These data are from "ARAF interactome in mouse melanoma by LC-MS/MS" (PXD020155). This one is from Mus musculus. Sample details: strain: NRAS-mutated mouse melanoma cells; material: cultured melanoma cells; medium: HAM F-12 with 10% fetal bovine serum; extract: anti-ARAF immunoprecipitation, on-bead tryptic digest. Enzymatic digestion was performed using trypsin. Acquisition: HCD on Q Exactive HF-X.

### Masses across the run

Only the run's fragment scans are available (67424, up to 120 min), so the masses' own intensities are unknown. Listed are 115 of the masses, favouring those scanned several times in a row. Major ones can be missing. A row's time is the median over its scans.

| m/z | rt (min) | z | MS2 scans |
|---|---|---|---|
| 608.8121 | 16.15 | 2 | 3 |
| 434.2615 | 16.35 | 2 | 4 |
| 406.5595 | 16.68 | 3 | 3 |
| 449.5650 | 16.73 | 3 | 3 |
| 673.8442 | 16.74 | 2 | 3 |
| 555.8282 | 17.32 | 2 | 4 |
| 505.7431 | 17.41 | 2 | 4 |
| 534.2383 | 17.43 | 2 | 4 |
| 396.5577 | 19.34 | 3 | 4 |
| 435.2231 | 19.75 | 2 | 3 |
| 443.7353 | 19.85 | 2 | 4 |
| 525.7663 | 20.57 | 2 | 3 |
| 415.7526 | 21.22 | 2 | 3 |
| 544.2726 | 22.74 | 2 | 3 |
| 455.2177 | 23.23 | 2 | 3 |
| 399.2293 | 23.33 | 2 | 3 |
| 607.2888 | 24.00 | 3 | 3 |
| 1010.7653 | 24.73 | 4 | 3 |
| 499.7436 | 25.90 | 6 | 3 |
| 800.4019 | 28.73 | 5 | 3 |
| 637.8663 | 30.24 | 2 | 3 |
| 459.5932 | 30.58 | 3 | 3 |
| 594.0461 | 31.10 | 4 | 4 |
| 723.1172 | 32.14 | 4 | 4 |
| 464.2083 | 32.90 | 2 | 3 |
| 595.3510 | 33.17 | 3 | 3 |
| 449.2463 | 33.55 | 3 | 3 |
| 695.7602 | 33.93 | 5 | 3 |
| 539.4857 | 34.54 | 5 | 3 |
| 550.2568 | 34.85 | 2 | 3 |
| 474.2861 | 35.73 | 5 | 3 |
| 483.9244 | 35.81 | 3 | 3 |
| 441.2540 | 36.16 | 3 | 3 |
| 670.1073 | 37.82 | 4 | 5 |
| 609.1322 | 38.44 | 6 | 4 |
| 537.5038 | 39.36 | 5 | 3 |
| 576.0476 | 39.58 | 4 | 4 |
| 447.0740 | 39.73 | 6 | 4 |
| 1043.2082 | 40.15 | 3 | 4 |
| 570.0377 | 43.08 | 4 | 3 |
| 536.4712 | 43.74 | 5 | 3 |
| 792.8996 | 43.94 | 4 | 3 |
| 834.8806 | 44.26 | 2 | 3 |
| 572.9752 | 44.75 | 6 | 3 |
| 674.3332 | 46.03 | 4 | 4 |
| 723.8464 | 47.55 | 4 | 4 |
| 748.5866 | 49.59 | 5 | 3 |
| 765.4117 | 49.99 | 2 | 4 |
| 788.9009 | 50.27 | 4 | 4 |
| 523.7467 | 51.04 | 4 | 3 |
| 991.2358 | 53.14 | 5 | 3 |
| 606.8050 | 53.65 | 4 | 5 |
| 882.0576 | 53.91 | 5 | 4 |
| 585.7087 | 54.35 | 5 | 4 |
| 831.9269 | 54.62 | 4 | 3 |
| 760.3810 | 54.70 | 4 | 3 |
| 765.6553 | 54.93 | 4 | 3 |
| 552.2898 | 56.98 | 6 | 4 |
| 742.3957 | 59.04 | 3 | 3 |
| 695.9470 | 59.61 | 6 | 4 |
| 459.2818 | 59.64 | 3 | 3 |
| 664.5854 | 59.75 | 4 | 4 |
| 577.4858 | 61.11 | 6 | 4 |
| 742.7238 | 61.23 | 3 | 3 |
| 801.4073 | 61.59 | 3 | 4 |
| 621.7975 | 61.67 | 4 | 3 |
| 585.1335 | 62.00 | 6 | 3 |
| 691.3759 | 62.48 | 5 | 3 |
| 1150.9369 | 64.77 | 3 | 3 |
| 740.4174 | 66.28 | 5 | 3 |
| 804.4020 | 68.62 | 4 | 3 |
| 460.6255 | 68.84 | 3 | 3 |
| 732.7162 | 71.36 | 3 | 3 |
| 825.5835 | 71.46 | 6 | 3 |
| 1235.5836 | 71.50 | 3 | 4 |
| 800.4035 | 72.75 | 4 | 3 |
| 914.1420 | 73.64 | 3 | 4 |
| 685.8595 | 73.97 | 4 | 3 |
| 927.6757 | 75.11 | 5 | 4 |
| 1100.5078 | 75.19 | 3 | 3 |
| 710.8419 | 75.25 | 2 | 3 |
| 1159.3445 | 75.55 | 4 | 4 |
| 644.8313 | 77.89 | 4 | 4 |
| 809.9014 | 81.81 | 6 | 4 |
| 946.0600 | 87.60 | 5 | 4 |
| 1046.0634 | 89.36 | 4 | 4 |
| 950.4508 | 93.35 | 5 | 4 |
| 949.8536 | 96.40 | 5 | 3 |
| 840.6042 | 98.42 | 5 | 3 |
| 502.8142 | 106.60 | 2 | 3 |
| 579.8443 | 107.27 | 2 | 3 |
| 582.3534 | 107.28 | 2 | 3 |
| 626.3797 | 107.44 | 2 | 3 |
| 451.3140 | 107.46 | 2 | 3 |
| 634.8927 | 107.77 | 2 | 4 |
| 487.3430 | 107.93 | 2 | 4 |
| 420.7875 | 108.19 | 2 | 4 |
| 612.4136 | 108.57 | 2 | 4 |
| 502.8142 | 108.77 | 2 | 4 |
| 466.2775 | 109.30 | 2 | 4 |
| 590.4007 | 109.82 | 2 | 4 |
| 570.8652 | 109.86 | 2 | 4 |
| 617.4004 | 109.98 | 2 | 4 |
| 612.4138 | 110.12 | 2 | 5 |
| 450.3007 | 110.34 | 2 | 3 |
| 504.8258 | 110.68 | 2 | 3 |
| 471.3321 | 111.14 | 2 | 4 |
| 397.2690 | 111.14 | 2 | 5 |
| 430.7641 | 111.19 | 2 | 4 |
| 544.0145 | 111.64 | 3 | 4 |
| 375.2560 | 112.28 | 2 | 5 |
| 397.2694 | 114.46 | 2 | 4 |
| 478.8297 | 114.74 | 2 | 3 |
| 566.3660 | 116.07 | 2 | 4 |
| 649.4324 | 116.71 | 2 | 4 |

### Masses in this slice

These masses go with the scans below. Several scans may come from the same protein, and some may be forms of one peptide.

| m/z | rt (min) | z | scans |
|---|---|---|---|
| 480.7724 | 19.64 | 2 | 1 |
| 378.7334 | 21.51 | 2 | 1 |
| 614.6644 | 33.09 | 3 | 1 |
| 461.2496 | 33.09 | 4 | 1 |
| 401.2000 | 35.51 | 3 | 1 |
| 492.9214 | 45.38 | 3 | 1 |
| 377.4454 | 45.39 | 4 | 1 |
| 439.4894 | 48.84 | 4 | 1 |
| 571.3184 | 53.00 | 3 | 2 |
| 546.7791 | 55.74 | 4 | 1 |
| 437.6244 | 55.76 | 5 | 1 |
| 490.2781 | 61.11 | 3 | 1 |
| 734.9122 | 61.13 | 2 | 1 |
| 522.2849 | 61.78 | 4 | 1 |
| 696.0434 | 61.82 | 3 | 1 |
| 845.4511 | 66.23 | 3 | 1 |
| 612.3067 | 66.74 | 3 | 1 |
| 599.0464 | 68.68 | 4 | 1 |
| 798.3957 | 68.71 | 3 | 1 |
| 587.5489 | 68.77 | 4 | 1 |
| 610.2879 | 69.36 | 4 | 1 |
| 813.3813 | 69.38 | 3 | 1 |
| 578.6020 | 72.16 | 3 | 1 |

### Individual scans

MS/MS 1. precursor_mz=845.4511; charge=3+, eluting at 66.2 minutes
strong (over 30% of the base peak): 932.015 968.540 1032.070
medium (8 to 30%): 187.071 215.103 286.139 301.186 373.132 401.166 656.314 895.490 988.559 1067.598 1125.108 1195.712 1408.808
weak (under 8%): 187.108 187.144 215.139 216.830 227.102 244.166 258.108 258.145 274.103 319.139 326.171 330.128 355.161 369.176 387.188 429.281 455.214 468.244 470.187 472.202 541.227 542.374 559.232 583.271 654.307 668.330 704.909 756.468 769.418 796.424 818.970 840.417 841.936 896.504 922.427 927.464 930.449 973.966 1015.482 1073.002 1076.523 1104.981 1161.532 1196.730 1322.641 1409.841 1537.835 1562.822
Assignment: ADVDASLPEVEGGVKVPDVDIKGPK (near certain)
Protein: AHNAK nucleoprotein (Ahnak, E9Q616)
Fragment matches:
| m/z | ion |
|---|---|
| 187.071 | b2 |
| 187.108 | internal DV-CO |
| 215.103 | internal DV |
| 227.102 | internal PE |
| 244.166 | y2 |
| 258.145 | a3 |
| 274.103 | internal DAS |
| 286.139 | b3 |
| 301.186 | y3 |
| 326.171 | internal PEV |
| 330.128 | internal DVD |
| 387.188 | internal DASL |
| 401.166 | b4 |
| 429.281 | y4 |
| 455.214 | internal PEVE |
| 472.202 | b5 |
| 541.227 | b6-H2O |
| 542.374 | y5 |
| 559.232 | b6 |
| 654.307 | b7-H2O |
| 704.909 | y14 2+ |
| 756.468 | y7 |
| 769.418 | y15 2+ |
| 818.970 | y16 2+ |
| 932.015 | y18 2+ |
| 968.540 | y9 |
| 988.559 | y19 2+ |
| 1032.070 | y20 2+ |
| 1067.598 | y10 |
| 1125.108 | y22 2+ |
| 1195.712 | y11 |
| 1408.808 | y14 |
| 1537.835 | y15 |

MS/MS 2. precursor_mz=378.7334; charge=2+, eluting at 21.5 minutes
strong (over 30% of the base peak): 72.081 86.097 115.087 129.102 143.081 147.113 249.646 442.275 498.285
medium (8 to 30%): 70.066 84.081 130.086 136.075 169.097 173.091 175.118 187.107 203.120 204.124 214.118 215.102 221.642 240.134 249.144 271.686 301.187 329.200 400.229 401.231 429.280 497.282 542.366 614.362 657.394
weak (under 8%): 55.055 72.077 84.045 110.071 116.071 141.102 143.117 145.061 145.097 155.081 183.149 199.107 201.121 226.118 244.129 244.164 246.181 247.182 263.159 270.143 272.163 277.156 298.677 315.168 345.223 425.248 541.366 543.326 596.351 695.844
Assignment: VDIKGPK (toss-up) / VDLKGPK (toss-up)
Protein: AHNAK nucleoprotein (Ahnak, E9Q616)
Fragment matches, assuming the first:
| m/z | ion |
|---|---|
| 70.066 | imm P |
| 72.081 | imm V |
| 84.081 | imm K-NH3 |
| 86.097 | imm L/I |
| 129.102 | y1-H2O |
| 130.086 | y1-NH3 |
| 147.113 | y1 |
| 187.107 | a2 |
| 215.102 | b2 |
| 244.164 | y2 |
| 271.686 | y5 2+ |
| 301.187 | y3 |
| 329.200 | y6 2+ |
| 429.280 | y4 |
| 542.366 | y5 |
| 657.394 | y6 |

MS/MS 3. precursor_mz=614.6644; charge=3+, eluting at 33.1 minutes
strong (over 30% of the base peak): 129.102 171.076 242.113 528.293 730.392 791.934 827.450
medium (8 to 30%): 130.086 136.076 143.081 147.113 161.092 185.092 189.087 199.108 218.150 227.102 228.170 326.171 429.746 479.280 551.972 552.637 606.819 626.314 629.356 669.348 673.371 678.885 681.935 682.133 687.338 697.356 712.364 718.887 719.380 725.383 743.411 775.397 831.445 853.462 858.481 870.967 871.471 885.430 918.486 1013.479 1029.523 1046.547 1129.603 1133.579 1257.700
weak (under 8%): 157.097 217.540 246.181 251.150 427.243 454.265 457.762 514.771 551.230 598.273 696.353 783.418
Assignment: TSAPEVKGDVKGPQMAVK (near certain)
Protein: AHNAK nucleoprotein (Ahnak, E9Q616)
Fragment matches:
| m/z | ion |
|---|---|
| 129.102 | y1-H2O |
| 130.086 | y1-NH3 |
| 147.113 | y1 |
| 161.092 | a2 |
| 171.076 | b2-H2O |
| 189.087 | b2 |
| 199.108 | internal PE-CO |
| 227.102 | internal PE |
| 228.170 | y2-H2O |
| 242.113 | b3-H2O |
| 246.181 | y2 |
| 326.171 | internal PEV |
| 429.746 | y8 2+ |
| 454.265 | internal PEVK |
| 479.280 | y9 2+ |
| 528.293 | y15 3+ |
| 551.972 | y16 3+ |
| 626.314 | internal PEVKGD |
| 629.356 | y12 2+ |
| 673.371 | y6 |
| 678.885 | y13 2+ |
| 696.353 | b7-NH3 |
| 730.392 | y7 |
| 743.411 | y14 2+ |
| 783.418 | y15-NH3 2+ |
| 791.934 | y15 2+ |
| 827.450 | y16 2+ |
| 858.481 | y8 |
| 870.967 | y17 2+ |
| 871.471 | y17 2+ iso1 |
| 885.430 | b9 |
| 1129.603 | y11 |
| 1257.700 | y12 |

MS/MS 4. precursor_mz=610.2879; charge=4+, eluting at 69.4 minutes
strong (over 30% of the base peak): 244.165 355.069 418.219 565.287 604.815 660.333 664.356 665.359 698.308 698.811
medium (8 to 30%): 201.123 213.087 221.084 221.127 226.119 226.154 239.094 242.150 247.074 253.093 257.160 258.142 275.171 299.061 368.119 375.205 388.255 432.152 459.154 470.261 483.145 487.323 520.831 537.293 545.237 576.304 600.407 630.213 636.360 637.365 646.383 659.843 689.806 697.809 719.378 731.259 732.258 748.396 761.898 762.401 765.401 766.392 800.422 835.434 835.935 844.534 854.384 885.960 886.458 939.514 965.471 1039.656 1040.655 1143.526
Assignment: MDINAPDMDVQGPDWHLKMPK (very likely)
Protein: AHNAK nucleoprotein (Ahnak, E9Q616)
Fragment matches:
| m/z | ion |
|---|---|
| 226.154 | y2-H2O |
| 244.165 | y2 |
| 247.074 | b2 |
| 375.205 | y3 |
| 470.261 | y7 2+ |
| 545.237 | b5 |
| 576.304 | y9 2+ |
| 604.815 | y10 2+ |
| 659.843 | y11-H2O 2+ |
| 660.333 | y11-NH3 2+ |
| 939.514 | y7 |

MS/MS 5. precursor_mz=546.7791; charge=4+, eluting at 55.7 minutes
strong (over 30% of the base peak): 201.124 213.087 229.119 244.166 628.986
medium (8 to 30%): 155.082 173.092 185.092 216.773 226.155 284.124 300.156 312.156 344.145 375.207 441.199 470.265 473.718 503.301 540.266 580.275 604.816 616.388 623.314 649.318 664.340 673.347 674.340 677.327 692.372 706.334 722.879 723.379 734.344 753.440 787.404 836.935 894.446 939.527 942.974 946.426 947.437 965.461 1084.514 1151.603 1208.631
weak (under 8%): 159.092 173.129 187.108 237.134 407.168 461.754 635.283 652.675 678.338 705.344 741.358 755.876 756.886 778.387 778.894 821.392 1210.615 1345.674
Assignment: VEAPDVEVHGPDWHLKMPK (near certain)
Protein: AHNAK nucleoprotein (Ahnak, E9Q616)
Fragment matches:
| m/z | ion |
|---|---|
| 155.082 | internal GP |
| 159.092 | imm W |
| 185.092 | internal PD-CO |
| 201.124 | a2 |
| 213.087 | internal PD |
| 226.155 | y2-H2O |
| 229.119 | b2 |
| 237.134 | internal VH |
| 244.166 | y2 |
| 284.124 | internal APD |
| 300.156 | b3 |
| 312.156 | internal PDV |
| 344.145 | internal DVE |
| 375.207 | y3 |
| 407.168 | internal HGPD |
| 441.199 | internal PDVE |
| 461.754 | y7-NH3 2+ |
| 470.265 | y7 2+ |
| 503.301 | y4 |
| 540.266 | internal PDVEV |
| 604.816 | y10 2+ |
| 616.388 | y5 |
| 628.986 | y16 3+ |
| 664.340 | y11-H2O 2+ |
| 673.347 | y11 2+ |
| 677.327 | internal PDVEVH |
| 722.879 | y12 2+ |
| 723.379 | y12 2+ iso1 |
| 753.440 | y6 |
| 778.387 | y13-H2O 2+ |
| 778.894 | y13-NH3 2+ |
| 787.404 | y13 2+ |
| 836.935 | y14 2+ |
| 894.446 | y15 2+ |
| 939.527 | y7 |
| 942.974 | y16 2+ |
| 1151.603 | y9 |
| 1208.631 | y10 |
| 1345.674 | y11 |

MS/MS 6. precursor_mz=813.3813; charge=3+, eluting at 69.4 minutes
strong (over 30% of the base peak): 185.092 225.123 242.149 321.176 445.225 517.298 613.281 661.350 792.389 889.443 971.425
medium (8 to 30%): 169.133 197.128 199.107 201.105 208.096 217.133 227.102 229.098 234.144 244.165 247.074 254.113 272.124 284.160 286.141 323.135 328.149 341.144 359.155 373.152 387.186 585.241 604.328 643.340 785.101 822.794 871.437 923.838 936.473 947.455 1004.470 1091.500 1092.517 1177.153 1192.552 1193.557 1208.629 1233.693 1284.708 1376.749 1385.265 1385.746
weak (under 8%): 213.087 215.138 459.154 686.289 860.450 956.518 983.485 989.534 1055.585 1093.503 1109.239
Assignment: MDINAPDMDVQGPDWHLKMPK (toss-up)
Protein: AHNAK nucleoprotein (Ahnak, E9Q616), if the peptide is right
Fragment matches:
| m/z | ion |
|---|---|
| 244.165 | y2 |
| 247.074 | b2 |
| 947.455 | y16 2+ |
| 1208.629 | y10 |

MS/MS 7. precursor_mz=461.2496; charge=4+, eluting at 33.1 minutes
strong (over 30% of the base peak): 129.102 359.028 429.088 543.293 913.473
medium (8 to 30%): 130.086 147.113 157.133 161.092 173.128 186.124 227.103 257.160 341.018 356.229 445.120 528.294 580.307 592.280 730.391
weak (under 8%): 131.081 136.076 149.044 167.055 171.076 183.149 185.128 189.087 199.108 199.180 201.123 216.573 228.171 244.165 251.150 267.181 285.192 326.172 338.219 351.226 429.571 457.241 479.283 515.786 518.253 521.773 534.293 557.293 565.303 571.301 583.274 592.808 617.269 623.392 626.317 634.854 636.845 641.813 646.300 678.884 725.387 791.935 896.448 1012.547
Same neutral mass as scan 3, at another charge and at about the same time. The peaks in common include that scan's b2, y1, y7, y9 2+, y13 2+, y15 2+ and y15 3+.
Assignment: TSAPEVKGDVKGPQMAVK (very likely)
Protein: AHNAK nucleoprotein (Ahnak, E9Q616)
Fragment matches:
| m/z | ion |
|---|---|
| 129.102 | y1-H2O |
| 130.086 | y1-NH3 |
| 147.113 | y1 |
| 161.092 | a2 |
| 171.076 | b2-H2O |
| 189.087 | b2 |
| 228.171 | y2-H2O |
| 479.283 | y9 2+ |
| 528.294 | y15 3+ |
| 565.303 | y11 2+ |
| 678.884 | y13 2+ |
| 730.391 | y7 |
| 791.935 | y15 2+ |

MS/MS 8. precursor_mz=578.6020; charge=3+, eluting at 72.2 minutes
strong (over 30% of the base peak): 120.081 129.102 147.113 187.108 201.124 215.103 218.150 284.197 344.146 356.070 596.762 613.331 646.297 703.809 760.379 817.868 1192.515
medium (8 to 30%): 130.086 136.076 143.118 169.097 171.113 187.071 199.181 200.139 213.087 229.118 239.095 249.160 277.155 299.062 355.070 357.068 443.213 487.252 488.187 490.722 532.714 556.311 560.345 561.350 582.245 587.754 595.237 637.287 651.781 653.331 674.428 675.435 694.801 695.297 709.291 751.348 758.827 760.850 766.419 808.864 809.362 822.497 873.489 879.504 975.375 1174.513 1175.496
Assignment: VDIDVPDVNIEGPDAK, carrying a calcium ion in place of two protons (+37.947 Da) at an undetermined site (very likely)
Protein: AHNAK nucleoprotein (Ahnak, E9Q616)
Fragment matches:
| m/z | ion |
|---|---|
| 129.102 | y1-H2O |
| 130.086 | y1-NH3 |
| 147.113 | y1 |
| 187.071 | internal EG |
| 187.108 | a2 |
| 200.139 | y2-H2O |
| 201.124 | y2-NH3 |
| 213.087 | internal PD |
| 215.103 | b2 |
| 218.150 | y2 |
| 229.118 | internal DI |
| 344.146 | internal DID |
| 443.213 | b4 |
| 487.252 | y5 |
| 587.754 | y11-H2O 2+ |
| 596.762 | y11 2+ |
| 637.287 | y12-H2O 2+ |
| 646.297 | y12 2+ |
| 694.801 | y13-H2O 2+ |
| 695.297 | y13-NH3 2+ |
| 703.809 | y13 2+ |
| 751.348 | y14-H2O 2+ |
| 808.864 | y15-H2O 2+ |
| 809.362 | y15-H2O 2+ iso1 |
| 817.868 | y15 2+ |
| 1174.513 | y11-H2O |
| 1175.496 | y11-NH3 |
| 1192.515 | y11 |

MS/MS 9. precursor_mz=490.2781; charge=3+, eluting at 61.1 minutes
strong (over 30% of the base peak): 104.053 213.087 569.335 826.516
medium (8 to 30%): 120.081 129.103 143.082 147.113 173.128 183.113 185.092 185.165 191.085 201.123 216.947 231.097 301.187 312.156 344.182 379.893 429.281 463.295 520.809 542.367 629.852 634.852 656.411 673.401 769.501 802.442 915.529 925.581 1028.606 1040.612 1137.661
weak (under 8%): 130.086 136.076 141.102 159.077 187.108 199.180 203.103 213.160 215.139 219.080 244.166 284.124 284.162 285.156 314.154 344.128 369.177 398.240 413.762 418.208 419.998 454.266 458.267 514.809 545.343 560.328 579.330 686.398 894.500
Assignment: ISMPDVGLNLKGPK (near certain)
Protein: AHNAK nucleoprotein (Ahnak, E9Q616)
Fragment matches:
| m/z | ion |
|---|---|
| 104.053 | imm M |
| 129.103 | y1-H2O |
| 130.086 | y1-NH3 |
| 147.113 | y1 |
| 173.128 | a2 |
| 183.113 | b2-H2O |
| 185.092 | internal PD-CO |
| 191.085 | internal SM-CO |
| 201.123 | b2 |
| 213.087 | internal PD |
| 219.080 | internal SM |
| 244.166 | y2 |
| 284.162 | y3-NH3 |
| 285.156 | internal GLN |
| 301.187 | y3 |
| 312.156 | internal PDV |
| 314.154 | b3-H2O |
| 344.128 | internal MPD |
| 369.177 | internal PDVG |
| 379.893 | y11 3+ |
| 398.240 | internal GLNL |
| 413.762 | y8 2+ |
| 429.281 | y4 |
| 463.295 | y9 2+ |
| 520.809 | y10 2+ |
| 542.367 | y5 |
| 560.328 | y11-H2O 2+ |
| 569.335 | y11 2+ |
| 634.852 | y12 2+ |
| 656.411 | y6 |
| 769.501 | y7 |
| 826.516 | y8 |
| 925.581 | y9 |
| 1040.612 | y10 |
| 1137.661 | y11 |
Probable co-eluting peptide: VLTELLEQERLK (3+), giving b2 213.160, y4 545.343, y5 673.401, y6 802.442, y7 915.529, y8 1028.606

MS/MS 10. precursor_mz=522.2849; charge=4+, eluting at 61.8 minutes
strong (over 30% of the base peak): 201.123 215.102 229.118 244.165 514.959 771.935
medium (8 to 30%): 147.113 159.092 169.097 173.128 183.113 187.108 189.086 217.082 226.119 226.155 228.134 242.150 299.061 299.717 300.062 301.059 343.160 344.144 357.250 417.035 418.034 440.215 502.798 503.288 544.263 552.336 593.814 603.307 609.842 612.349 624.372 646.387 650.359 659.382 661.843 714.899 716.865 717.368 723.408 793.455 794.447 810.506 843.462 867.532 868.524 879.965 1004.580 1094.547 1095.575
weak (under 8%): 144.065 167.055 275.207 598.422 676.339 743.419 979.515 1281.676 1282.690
Assignment: VDIDTPQVDVHGPDLKIPK (near certain)
Protein: AHNAK nucleoprotein (Ahnak, E9Q616)
Fragment matches:
| m/z | ion |
|---|---|
| 147.113 | y1 |
| 187.108 | a2 |
| 215.102 | b2 |
| 226.155 | y2-H2O |
| 244.165 | y2 |
| 299.717 | y5 2+ |
| 343.160 | internal QVD |
| 344.144 | internal DID |
| 357.250 | y3 |
| 440.215 | internal PQVD |
| 502.798 | y9 2+ |
| 514.959 | y14 3+ |
| 544.263 | b5 |
| 552.336 | y10 2+ |
| 598.422 | y5 |
| 609.842 | y11 2+ |
| 659.382 | y12 2+ |
| 676.339 | internal PQVDVH |
| 714.899 | y13-NH3 2+ |
| 723.408 | y13 2+ |
| 771.935 | y14 2+ |
| 810.506 | y7 |
| 867.532 | y8 |
| 879.965 | y16 2+ |
| 1004.580 | y9 |

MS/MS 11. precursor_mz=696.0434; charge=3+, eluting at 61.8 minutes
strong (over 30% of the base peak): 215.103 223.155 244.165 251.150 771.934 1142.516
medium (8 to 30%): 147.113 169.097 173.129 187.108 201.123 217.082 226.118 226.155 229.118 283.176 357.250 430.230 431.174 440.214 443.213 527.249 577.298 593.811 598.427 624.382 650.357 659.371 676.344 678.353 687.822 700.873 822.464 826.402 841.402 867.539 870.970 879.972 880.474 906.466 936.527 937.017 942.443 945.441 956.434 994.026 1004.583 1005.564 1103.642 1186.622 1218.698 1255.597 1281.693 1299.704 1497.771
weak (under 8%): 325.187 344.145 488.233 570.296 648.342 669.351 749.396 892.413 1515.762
Same neutral mass as scan 10, in a different charge state and at about the same time. Recurring here: that scan's y1, y2, y3, y5, y8, y9, y14 2+ and y16 2+.
Assignment: VDIDTPQVDVHGPDLKIPK (near certain)
Protein: AHNAK nucleoprotein (Ahnak, E9Q616)
Fragment matches:
| m/z | ion |
|---|---|
| 147.113 | y1 |
| 187.108 | a2 |
| 215.103 | b2 |
| 226.155 | y2-H2O |
| 244.165 | y2 |
| 325.187 | internal PQV |
| 344.145 | internal DID |
| 357.250 | y3 |
| 440.214 | internal PQVD |
| 443.213 | b4 |
| 598.427 | y5 |
| 676.344 | internal PQVDVH |
| 771.934 | y14 2+ |
| 822.464 | y15 2+ |
| 867.539 | y8 |
| 870.970 | y16-H2O 2+ |
| 879.972 | y16 2+ |
| 880.474 | y16 2+ iso1 |
| 994.026 | y18 2+ |
| 1004.583 | y9 |
Probable co-eluting peptide: HLWDYTFGPEK (2+), giving b2 251.150, y4 430.230, y5 577.298, y7 841.402, y8 956.434, y9 1142.516, y10 1255.597

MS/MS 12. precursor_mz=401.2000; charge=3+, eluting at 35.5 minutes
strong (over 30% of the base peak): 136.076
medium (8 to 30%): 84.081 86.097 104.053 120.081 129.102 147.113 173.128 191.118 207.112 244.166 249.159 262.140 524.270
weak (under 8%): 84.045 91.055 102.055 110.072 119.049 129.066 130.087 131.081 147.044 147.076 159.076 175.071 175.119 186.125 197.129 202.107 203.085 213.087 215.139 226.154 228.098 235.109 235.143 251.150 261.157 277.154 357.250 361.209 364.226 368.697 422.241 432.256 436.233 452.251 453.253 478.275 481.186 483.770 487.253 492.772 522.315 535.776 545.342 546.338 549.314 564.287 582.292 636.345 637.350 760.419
Assignment: MPDMHFKAPK (very likely)
Protein: AHNAK nucleoprotein (Ahnak, E9Q616)
Fragment matches:
| m/z | ion |
|---|---|
| 84.081 | imm K-NH3 |
| 104.053 | imm M |
| 110.072 | imm H |
| 120.081 | imm F |
| 129.102 | y1-H2O |
| 130.087 | y1-NH3 |
| 147.113 | y1 |
| 226.154 | y2-H2O |
| 244.166 | y2 |
| 487.253 | y8 2+ |
| 535.776 | y9 2+ |

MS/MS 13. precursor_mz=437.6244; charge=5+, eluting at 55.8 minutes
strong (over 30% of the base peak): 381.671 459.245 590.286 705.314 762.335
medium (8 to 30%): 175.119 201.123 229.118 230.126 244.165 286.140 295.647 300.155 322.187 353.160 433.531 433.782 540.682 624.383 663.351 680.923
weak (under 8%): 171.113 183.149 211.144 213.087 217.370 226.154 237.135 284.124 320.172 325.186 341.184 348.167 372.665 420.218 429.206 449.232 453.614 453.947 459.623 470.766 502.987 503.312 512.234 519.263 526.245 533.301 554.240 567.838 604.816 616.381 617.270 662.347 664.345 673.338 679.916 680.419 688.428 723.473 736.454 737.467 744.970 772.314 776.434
Same neutral mass as scan 5, at another charge and at about the same time. Shared peaks include that scan's b2, b3, y2, y5, y10 2+ and y11 2+.
Assignment: VEAPDVEVHGPDWHLKMPK (very likely)
Protein: AHNAK nucleoprotein (Ahnak, E9Q616)
Fragment matches:
| m/z | ion |
|---|---|
| 201.123 | a2 |
| 226.154 | y2-H2O |
| 229.118 | b2 |
| 244.165 | y2 |
| 300.155 | b3 |
| 449.232 | y11 3+ |
| 512.234 | b5 |
| 519.263 | y8-NH3 2+ |
| 604.816 | y10 2+ |
| 616.381 | y5 |
| 664.345 | y11-H2O 2+ |
| 673.338 | y11 2+ |

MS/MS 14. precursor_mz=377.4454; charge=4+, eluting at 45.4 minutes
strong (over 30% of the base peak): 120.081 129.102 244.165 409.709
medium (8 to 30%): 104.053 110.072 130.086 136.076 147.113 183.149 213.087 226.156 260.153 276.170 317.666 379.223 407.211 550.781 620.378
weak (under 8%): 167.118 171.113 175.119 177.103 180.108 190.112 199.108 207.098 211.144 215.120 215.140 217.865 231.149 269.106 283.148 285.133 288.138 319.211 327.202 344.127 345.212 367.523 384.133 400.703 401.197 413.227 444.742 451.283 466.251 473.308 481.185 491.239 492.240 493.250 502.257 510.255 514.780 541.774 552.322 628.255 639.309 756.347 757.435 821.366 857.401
Assignment: FKMPDMHFKTPK (near certain)
Protein: AHNAK nucleoprotein (Ahnak, E9Q616)
Fragment matches:
| m/z | ion |
|---|---|
| 104.053 | imm M |
| 110.072 | imm H |
| 120.081 | imm F |
| 129.102 | y1-H2O |
| 130.086 | y1-NH3 |
| 147.113 | y1 |
| 171.113 | internal TP-CO |
| 199.108 | internal TP |
| 213.087 | internal PD |
| 226.156 | y2-H2O |
| 244.165 | y2 |
| 269.106 | internal MH |
| 276.170 | b2 |
| 285.133 | internal HF |
| 327.202 | y3-H2O |
| 344.127 | internal MPD |
| 345.212 | y3 |
| 367.523 | y9 3+ |
| 379.223 | y6 2+ |
| 384.133 | internal DMH |
| 407.211 | b3 |
| 413.227 | internal HFK |
| 444.742 | y7 2+ |
| 473.308 | y4 |
| 481.185 | internal PDMH |
| 493.250 | y8-H2O 2+ |
| 502.257 | y8 2+ |
| 541.774 | y9-H2O 2+ |
| 550.781 | y9 2+ |
| 620.378 | y5 |
| 628.255 | internal PDMHF |
| 756.347 | internal PDMHFK |
| 757.435 | y6 |

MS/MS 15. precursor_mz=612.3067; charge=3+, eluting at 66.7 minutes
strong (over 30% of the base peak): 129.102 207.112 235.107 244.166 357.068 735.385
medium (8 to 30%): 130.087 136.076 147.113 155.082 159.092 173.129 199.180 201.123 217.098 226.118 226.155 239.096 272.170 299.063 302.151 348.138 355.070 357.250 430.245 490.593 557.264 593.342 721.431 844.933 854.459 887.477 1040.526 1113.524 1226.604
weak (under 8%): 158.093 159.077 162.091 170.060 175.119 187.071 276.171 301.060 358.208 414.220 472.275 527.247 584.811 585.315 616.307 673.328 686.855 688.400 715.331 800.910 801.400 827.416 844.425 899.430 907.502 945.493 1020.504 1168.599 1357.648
Assignment: FSMPGFKGEGPEVDIPK (near certain)
Protein: AHNAK nucleoprotein (Ahnak, E9Q616)
Fragment matches:
| m/z | ion |
|---|---|
| 129.102 | y1-H2O |
| 130.087 | y1-NH3 |
| 147.113 | y1 |
| 155.082 | internal PG |
| 159.077 | internal GE-CO |
| 187.071 | internal GE |
| 207.112 | a2 |
| 217.098 | b2-H2O |
| 226.155 | y2-H2O |
| 235.107 | b2 |
| 244.166 | y2 |
| 276.171 | internal FK |
| 302.151 | internal PGF |
| 348.138 | b3-H2O |
| 357.250 | y3 |
| 430.245 | internal PGFK |
| 472.275 | y4 |
| 490.593 | y14 3+ |
| 584.811 | y11 2+ |
| 585.315 | y11 2+ iso1 |
| 616.307 | internal PGFKGE |
| 686.855 | y13 2+ |
| 735.385 | y14 2+ |
| 800.910 | y15 2+ |
| 844.425 | y16 2+ |
| 844.933 | y16 2+ iso1 |
| 854.459 | y8 |
| 1040.526 | y10 |

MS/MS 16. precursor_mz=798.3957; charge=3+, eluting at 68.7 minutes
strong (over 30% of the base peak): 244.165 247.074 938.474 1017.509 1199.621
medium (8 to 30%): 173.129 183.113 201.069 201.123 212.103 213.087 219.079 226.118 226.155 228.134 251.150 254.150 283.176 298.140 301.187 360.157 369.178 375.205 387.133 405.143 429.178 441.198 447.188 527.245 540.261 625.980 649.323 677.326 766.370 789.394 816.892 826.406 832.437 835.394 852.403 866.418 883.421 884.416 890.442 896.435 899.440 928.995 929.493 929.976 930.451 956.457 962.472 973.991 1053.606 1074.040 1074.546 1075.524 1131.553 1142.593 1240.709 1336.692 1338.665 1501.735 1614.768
Assignment: MDISAPDVEVHGPEWNLKMPK (near certain)
Protein: AHNAK nucleoprotein (Ahnak, E9Q616)
Fragment matches:
| m/z | ion |
|---|---|
| 173.129 | internal IS-CO |
| 183.113 | internal IS-H2O |
| 201.123 | internal IS |
| 213.087 | internal PD |
| 219.079 | a2 |
| 226.155 | y2-H2O |
| 228.134 | internal NL |
| 244.165 | y2 |
| 247.074 | b2 |
| 360.157 | b3 |
| 375.205 | y3 |
| 429.178 | b4-H2O |
| 441.198 | internal PDVE |
| 447.188 | b4 |
| 540.261 | internal PDVEV |
| 677.326 | internal PDVEVH |
| 832.437 | y14 2+ |
| 929.976 | y16-NH3 2+ |
| 938.474 | y16 2+ |
| 973.991 | y17 2+ |
| 1017.509 | y18 2+ |
| 1074.040 | y19 2+ |
| 1074.546 | y19 2+ iso1 |
| 1075.524 | b19 2+ |
| 1131.553 | y20 2+ |
| 1142.593 | y9 |
| 1199.621 | y10 |
| 1336.692 | y11 |

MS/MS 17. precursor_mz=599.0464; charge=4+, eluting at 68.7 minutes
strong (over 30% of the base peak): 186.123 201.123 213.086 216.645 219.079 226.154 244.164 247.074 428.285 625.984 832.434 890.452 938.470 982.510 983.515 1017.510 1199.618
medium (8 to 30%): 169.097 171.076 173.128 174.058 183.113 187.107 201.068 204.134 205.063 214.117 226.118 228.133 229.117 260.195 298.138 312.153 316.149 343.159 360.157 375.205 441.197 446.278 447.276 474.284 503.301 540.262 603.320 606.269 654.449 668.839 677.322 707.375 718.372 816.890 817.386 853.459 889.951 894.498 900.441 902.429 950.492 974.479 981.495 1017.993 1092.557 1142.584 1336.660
Same neutral mass as scan 16, in a different charge state and at about the same time. Recurring here: scan 16's b3, y2, y3, y9, y10, y14 2+, y16 2+ and y18 2+.
Assignment: MDISAPDVEVHGPEWNLKMPK (near certain)
Protein: AHNAK nucleoprotein (Ahnak, E9Q616)
Fragment matches:
| m/z | ion |
|---|---|
| 219.079 | a2 |
| 226.154 | y2-H2O |
| 244.164 | y2 |
| 247.074 | b2 |
| 298.138 | internal DIS-H2O |
| 312.153 | internal PDV |
| 316.149 | internal DIS |
| 360.157 | b3 |
| 375.205 | y3 |
| 441.197 | internal PDVE |
| 503.301 | y4 |
| 540.262 | internal PDVEV |
| 625.984 | y16 3+ |
| 668.839 | y11 2+ |
| 677.322 | internal PDVEVH |
| 718.372 | y12 2+ |
| 832.434 | y14 2+ |
| 889.951 | y15 2+ |
| 890.452 | y15 2+ iso1 |
| 938.470 | y16 2+ |
| 1017.510 | y18 2+ |
| 1142.584 | y9 |
| 1199.618 | y10 |
| 1336.660 | y11 |

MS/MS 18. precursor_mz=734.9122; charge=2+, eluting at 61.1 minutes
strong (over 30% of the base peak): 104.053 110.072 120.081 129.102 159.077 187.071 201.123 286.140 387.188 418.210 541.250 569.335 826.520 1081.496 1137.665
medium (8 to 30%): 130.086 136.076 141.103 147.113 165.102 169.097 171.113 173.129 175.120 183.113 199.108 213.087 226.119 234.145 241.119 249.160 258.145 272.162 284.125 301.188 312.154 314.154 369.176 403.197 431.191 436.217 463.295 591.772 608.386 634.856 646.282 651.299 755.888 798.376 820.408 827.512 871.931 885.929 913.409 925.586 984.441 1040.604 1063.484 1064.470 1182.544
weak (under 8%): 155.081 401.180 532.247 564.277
The same neutral mass as scan 9, in a different charge state and at about the same time. The peaks in common include that scan's y3, y8, y9, y9 2+, y10, y11, y11 2+ and y12 2+.
Assignment: ISMPDVGLNLKGPK (near certain)
Protein: AHNAK nucleoprotein (Ahnak, E9Q616)
Fragment matches:
| m/z | ion |
|---|---|
| 104.053 | imm M |
| 129.102 | y1-H2O |
| 130.086 | y1-NH3 |
| 147.113 | y1 |
| 173.129 | a2 |
| 183.113 | b2-H2O |
| 201.123 | b2 |
| 301.188 | y3 |
| 312.154 | internal PDV |
| 314.154 | b3-H2O |
| 369.176 | internal PDVG |
| 463.295 | y9 2+ |
| 569.335 | y11 2+ |
| 634.856 | y12 2+ |
| 826.520 | y8 |
| 925.586 | y9 |
| 1040.604 | y10 |
| 1137.665 | y11 |

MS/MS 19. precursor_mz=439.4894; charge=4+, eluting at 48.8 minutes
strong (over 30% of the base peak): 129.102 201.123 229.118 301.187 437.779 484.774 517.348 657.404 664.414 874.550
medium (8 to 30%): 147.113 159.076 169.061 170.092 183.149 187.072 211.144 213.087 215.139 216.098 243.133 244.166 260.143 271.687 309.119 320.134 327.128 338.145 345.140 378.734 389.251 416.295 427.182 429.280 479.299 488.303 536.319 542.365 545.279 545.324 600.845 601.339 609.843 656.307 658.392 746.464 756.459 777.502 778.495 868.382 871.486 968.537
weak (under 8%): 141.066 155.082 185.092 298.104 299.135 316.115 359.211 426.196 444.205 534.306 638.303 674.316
Assignment: IEGEMKVPDVDIKGPK (near certain)
Protein: AHNAK nucleoprotein (Ahnak, E9Q616)
Fragment matches:
| m/z | ion |
|---|---|
| 129.102 | y1-H2O |
| 147.113 | y1 |
| 215.139 | a2 |
| 243.133 | b2 |
| 244.166 | y2 |
| 271.687 | y5 2+ |
| 298.104 | internal EGE-H2O |
| 301.187 | y3 |
| 316.115 | internal EGE |
| 359.211 | internal MKV |
| 378.734 | y7 2+ |
| 427.182 | internal PDVD |
| 429.280 | y4 |
| 484.774 | y9 2+ |
| 534.306 | y10 2+ |
| 542.365 | y5 |
| 756.459 | y7 |
| 871.486 | y8 |
| 968.537 | y9 |
Probable co-eluting peptide: VEGGTPLFTLRK (3+), giving b2 229.118, y3 416.295, b5 444.205, y4 517.348, y5 664.414, y6 777.502, y7 874.550

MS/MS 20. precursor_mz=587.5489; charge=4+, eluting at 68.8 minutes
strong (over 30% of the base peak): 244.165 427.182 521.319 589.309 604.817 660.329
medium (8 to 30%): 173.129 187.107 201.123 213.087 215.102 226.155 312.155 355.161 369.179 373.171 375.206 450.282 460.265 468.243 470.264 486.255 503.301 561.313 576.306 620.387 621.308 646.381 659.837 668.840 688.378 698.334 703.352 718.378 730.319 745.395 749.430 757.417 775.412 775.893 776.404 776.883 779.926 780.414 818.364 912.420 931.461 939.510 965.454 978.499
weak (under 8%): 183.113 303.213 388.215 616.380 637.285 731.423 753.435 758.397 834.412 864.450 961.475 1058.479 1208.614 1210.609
Assignment: VDISAPDVDVQGPDWHLKMPK (near certain)
Protein: AHNAK nucleoprotein (Ahnak, E9Q616)
Fragment matches:
| m/z | ion |
|---|---|
| 187.107 | a2 |
| 215.102 | b2 |
| 226.155 | y2-H2O |
| 244.165 | y2 |
| 312.155 | internal PDV |
| 375.206 | y3 |
| 427.182 | internal PDVD |
| 468.243 | b5-H2O |
| 470.264 | y7 2+ |
| 486.255 | b5 |
| 503.301 | y4 |
| 576.306 | y9 2+ |
| 604.817 | y10 2+ |
| 616.380 | y5 |
| 621.308 | y16 3+ |
| 659.837 | y11-H2O 2+ |
| 660.329 | y11-NH3 2+ |
| 668.840 | y11 2+ |
| 698.334 | b7 |
| 718.378 | y12 2+ |
| 753.435 | y6 |
| 775.893 | y13 2+ |
| 912.420 | b9 |
| 931.461 | y16 2+ |
| 939.510 | y7 |
| 1208.614 | y10 |

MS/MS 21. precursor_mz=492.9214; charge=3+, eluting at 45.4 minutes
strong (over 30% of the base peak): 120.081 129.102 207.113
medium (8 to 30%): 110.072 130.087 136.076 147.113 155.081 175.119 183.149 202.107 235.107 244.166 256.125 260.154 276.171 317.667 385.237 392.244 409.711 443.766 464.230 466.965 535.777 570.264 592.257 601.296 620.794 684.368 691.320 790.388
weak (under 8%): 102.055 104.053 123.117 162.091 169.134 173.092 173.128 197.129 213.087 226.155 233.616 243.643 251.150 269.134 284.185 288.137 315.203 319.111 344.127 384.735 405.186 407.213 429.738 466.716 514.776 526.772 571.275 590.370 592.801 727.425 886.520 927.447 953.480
Against scan 12, the neutral mass is about 275.16 Da heavier. The peaks in common include that scan's y1, y2 and y9 2+.
Assignment: FKMPDMHFKAPK (near certain)
Protein: AHNAK nucleoprotein (Ahnak, E9Q616)
Fragment matches:
| m/z | ion |
|---|---|
| 104.053 | imm M |
| 110.072 | imm H |
| 120.081 | imm F |
| 129.102 | y1-H2O |
| 130.087 | y1-NH3 |
| 147.113 | y1 |
| 226.155 | y2-H2O |
| 244.166 | y2 |
| 276.171 | b2 |
| 315.203 | y3 |
| 344.127 | internal MPD |
| 407.213 | b3 |
| 429.738 | y7 2+ |
| 526.772 | y9-H2O 2+ |
| 535.777 | y9 2+ |
| 590.370 | y5 |
| 601.296 | y10 2+ |
| 727.425 | y6 |

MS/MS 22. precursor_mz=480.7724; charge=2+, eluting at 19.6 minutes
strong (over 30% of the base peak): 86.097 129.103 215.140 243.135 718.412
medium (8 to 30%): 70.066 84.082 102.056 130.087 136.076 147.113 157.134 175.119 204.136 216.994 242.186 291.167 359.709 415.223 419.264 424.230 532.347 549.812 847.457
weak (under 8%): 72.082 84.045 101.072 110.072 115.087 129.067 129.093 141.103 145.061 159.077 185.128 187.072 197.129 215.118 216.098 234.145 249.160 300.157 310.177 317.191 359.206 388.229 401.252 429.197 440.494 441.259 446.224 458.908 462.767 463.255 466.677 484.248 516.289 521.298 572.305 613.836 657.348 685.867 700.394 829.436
Assignment: LEGELKGSK (near certain)
Protein: AHNAK nucleoprotein (Ahnak, E9Q616)
Fragment matches:
| m/z | ion |
|---|---|
| 84.045 | imm E-H2O |
| 84.082 | imm K-NH3 |
| 86.097 | imm L/I |
| 102.056 | imm E |
| 129.103 | y1-H2O |
| 130.087 | y1-NH3 |
| 145.061 | internal GS |
| 147.113 | y1 |
| 159.077 | internal EG-CO |
| 187.072 | internal EG |
| 215.140 | a2 |
| 234.145 | y2 |
| 242.186 | internal LK |
| 243.135 | b2 |
| 291.167 | y3 |
| 300.157 | b3 |
| 359.709 | y7 2+ |
| 401.252 | y4-H2O |
| 415.223 | y8-H2O 2+ |
| 419.264 | y4 |
| 424.230 | y8 2+ |
| 429.197 | b4 |
| 532.347 | y5 |
| 718.412 | y7 |
| 829.436 | y8-H2O |
| 847.457 | y8 |

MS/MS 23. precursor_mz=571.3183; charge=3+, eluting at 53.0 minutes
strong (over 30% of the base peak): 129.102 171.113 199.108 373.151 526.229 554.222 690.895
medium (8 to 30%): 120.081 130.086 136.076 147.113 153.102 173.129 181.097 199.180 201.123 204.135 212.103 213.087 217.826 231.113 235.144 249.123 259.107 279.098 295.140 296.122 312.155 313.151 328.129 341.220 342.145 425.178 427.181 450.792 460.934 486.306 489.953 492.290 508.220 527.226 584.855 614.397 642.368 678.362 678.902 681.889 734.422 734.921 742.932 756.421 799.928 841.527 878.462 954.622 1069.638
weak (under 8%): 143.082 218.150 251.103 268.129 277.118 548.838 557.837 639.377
Assignment: ISMPDVDLNIKGPKGK (near certain)
Protein: AHNAK nucleoprotein (Ahnak, E9Q616)
Fragment matches:
| m/z | ion |
|---|---|
| 129.102 | y1-H2O |
| 130.086 | y1-NH3 |
| 147.113 | y1 |
| 173.129 | a2 |
| 201.123 | b2 |
| 204.135 | y2 |
| 235.144 | y5-NH3 2+ |
| 312.155 | internal PDV |
| 341.220 | internal LNI |
| 427.181 | internal PDVD |
| 460.934 | y13 3+ |
| 486.306 | y5 |
| 526.229 | b5-H2O |
| 584.855 | y11 2+ |
| 614.397 | y6 |
| 642.368 | y12 2+ |
| 681.889 | y13-H2O 2+ |
| 690.895 | y13 2+ |
| 756.421 | y14 2+ |
| 799.928 | y15 2+ |
| 841.527 | y8 |
| 954.622 | y9 |
| 1069.638 | y10 |

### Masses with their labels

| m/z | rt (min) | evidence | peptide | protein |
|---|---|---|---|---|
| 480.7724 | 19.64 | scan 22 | LEGELKGSK | Ahnak |
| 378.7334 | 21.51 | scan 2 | VDIKGPK (I or L uncertain) | Ahnak |
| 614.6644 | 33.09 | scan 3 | TSAPEVKGDVKGPQMAVK | Ahnak |
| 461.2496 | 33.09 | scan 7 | TSAPEVKGDVKGPQMAVK | Ahnak |
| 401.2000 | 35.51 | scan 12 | MPDMHFKAPK | Ahnak |
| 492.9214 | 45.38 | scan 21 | FKMPDMHFKAPK | Ahnak |
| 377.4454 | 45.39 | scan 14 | FKMPDMHFKTPK | Ahnak |
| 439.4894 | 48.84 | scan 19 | IEGEMKVPDVDIKGPK | Ahnak |
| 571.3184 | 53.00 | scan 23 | ISMPDVDLNIKGPKGK | Ahnak |
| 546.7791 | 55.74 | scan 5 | VEAPDVEVHGPDWHLKMPK | Ahnak |
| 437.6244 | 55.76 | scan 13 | VEAPDVEVHGPDWHLKMPK | Ahnak |
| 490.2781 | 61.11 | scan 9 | ISMPDVGLNLKGPK | Ahnak |
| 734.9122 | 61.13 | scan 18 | ISMPDVGLNLKGPK | Ahnak |
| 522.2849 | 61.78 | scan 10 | VDIDTPQVDVHGPDLKIPK | Ahnak |
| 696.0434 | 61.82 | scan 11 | VDIDTPQVDVHGPDLKIPK | Ahnak |
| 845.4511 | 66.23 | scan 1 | ADVDASLPEVEGGVKVPDVDIKGPK | Ahnak |
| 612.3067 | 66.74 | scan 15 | FSMPGFKGEGPEVDIPK | Ahnak |
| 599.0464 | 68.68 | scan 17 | MDISAPDVEVHGPEWNLKMPK | Ahnak |
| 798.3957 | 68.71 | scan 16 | MDISAPDVEVHGPEWNLKMPK | Ahnak |
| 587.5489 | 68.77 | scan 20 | VDISAPDVDVQGPDWHLKMPK | Ahnak |
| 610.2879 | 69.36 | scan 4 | MDINAPDMDVQGPDWHLKMPK | Ahnak |
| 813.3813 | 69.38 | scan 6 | MDINAPDMDVQGPDWHLKMPK (uncertain) | Ahnak, if the peptide is right |
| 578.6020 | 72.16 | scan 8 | VDIDVPDVNIEGPDAK, carrying a calcium ion in place of two protons (+37.947 Da) at an undetermined site | Ahnak |

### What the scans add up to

- Scans 1, 2, 3, 4, 5, 7, 8, 9, 10, 11, 12, 13, 14, 15, 16, 17, 18, 19, 20, 21, 22 and 23: 17 peptides of AHNAK nucleoprotein (Ahnak, E9Q616). These scans cover residues 526-543, 616-636, 723-750, 1182-1193, 1219-1255, 1287-1302, 1359-1379, 1446-1486, 1513-1529, 1613-1631, 1698-1711 and 1753-1764 of its 5656 residues. Scan 6 may belong here too.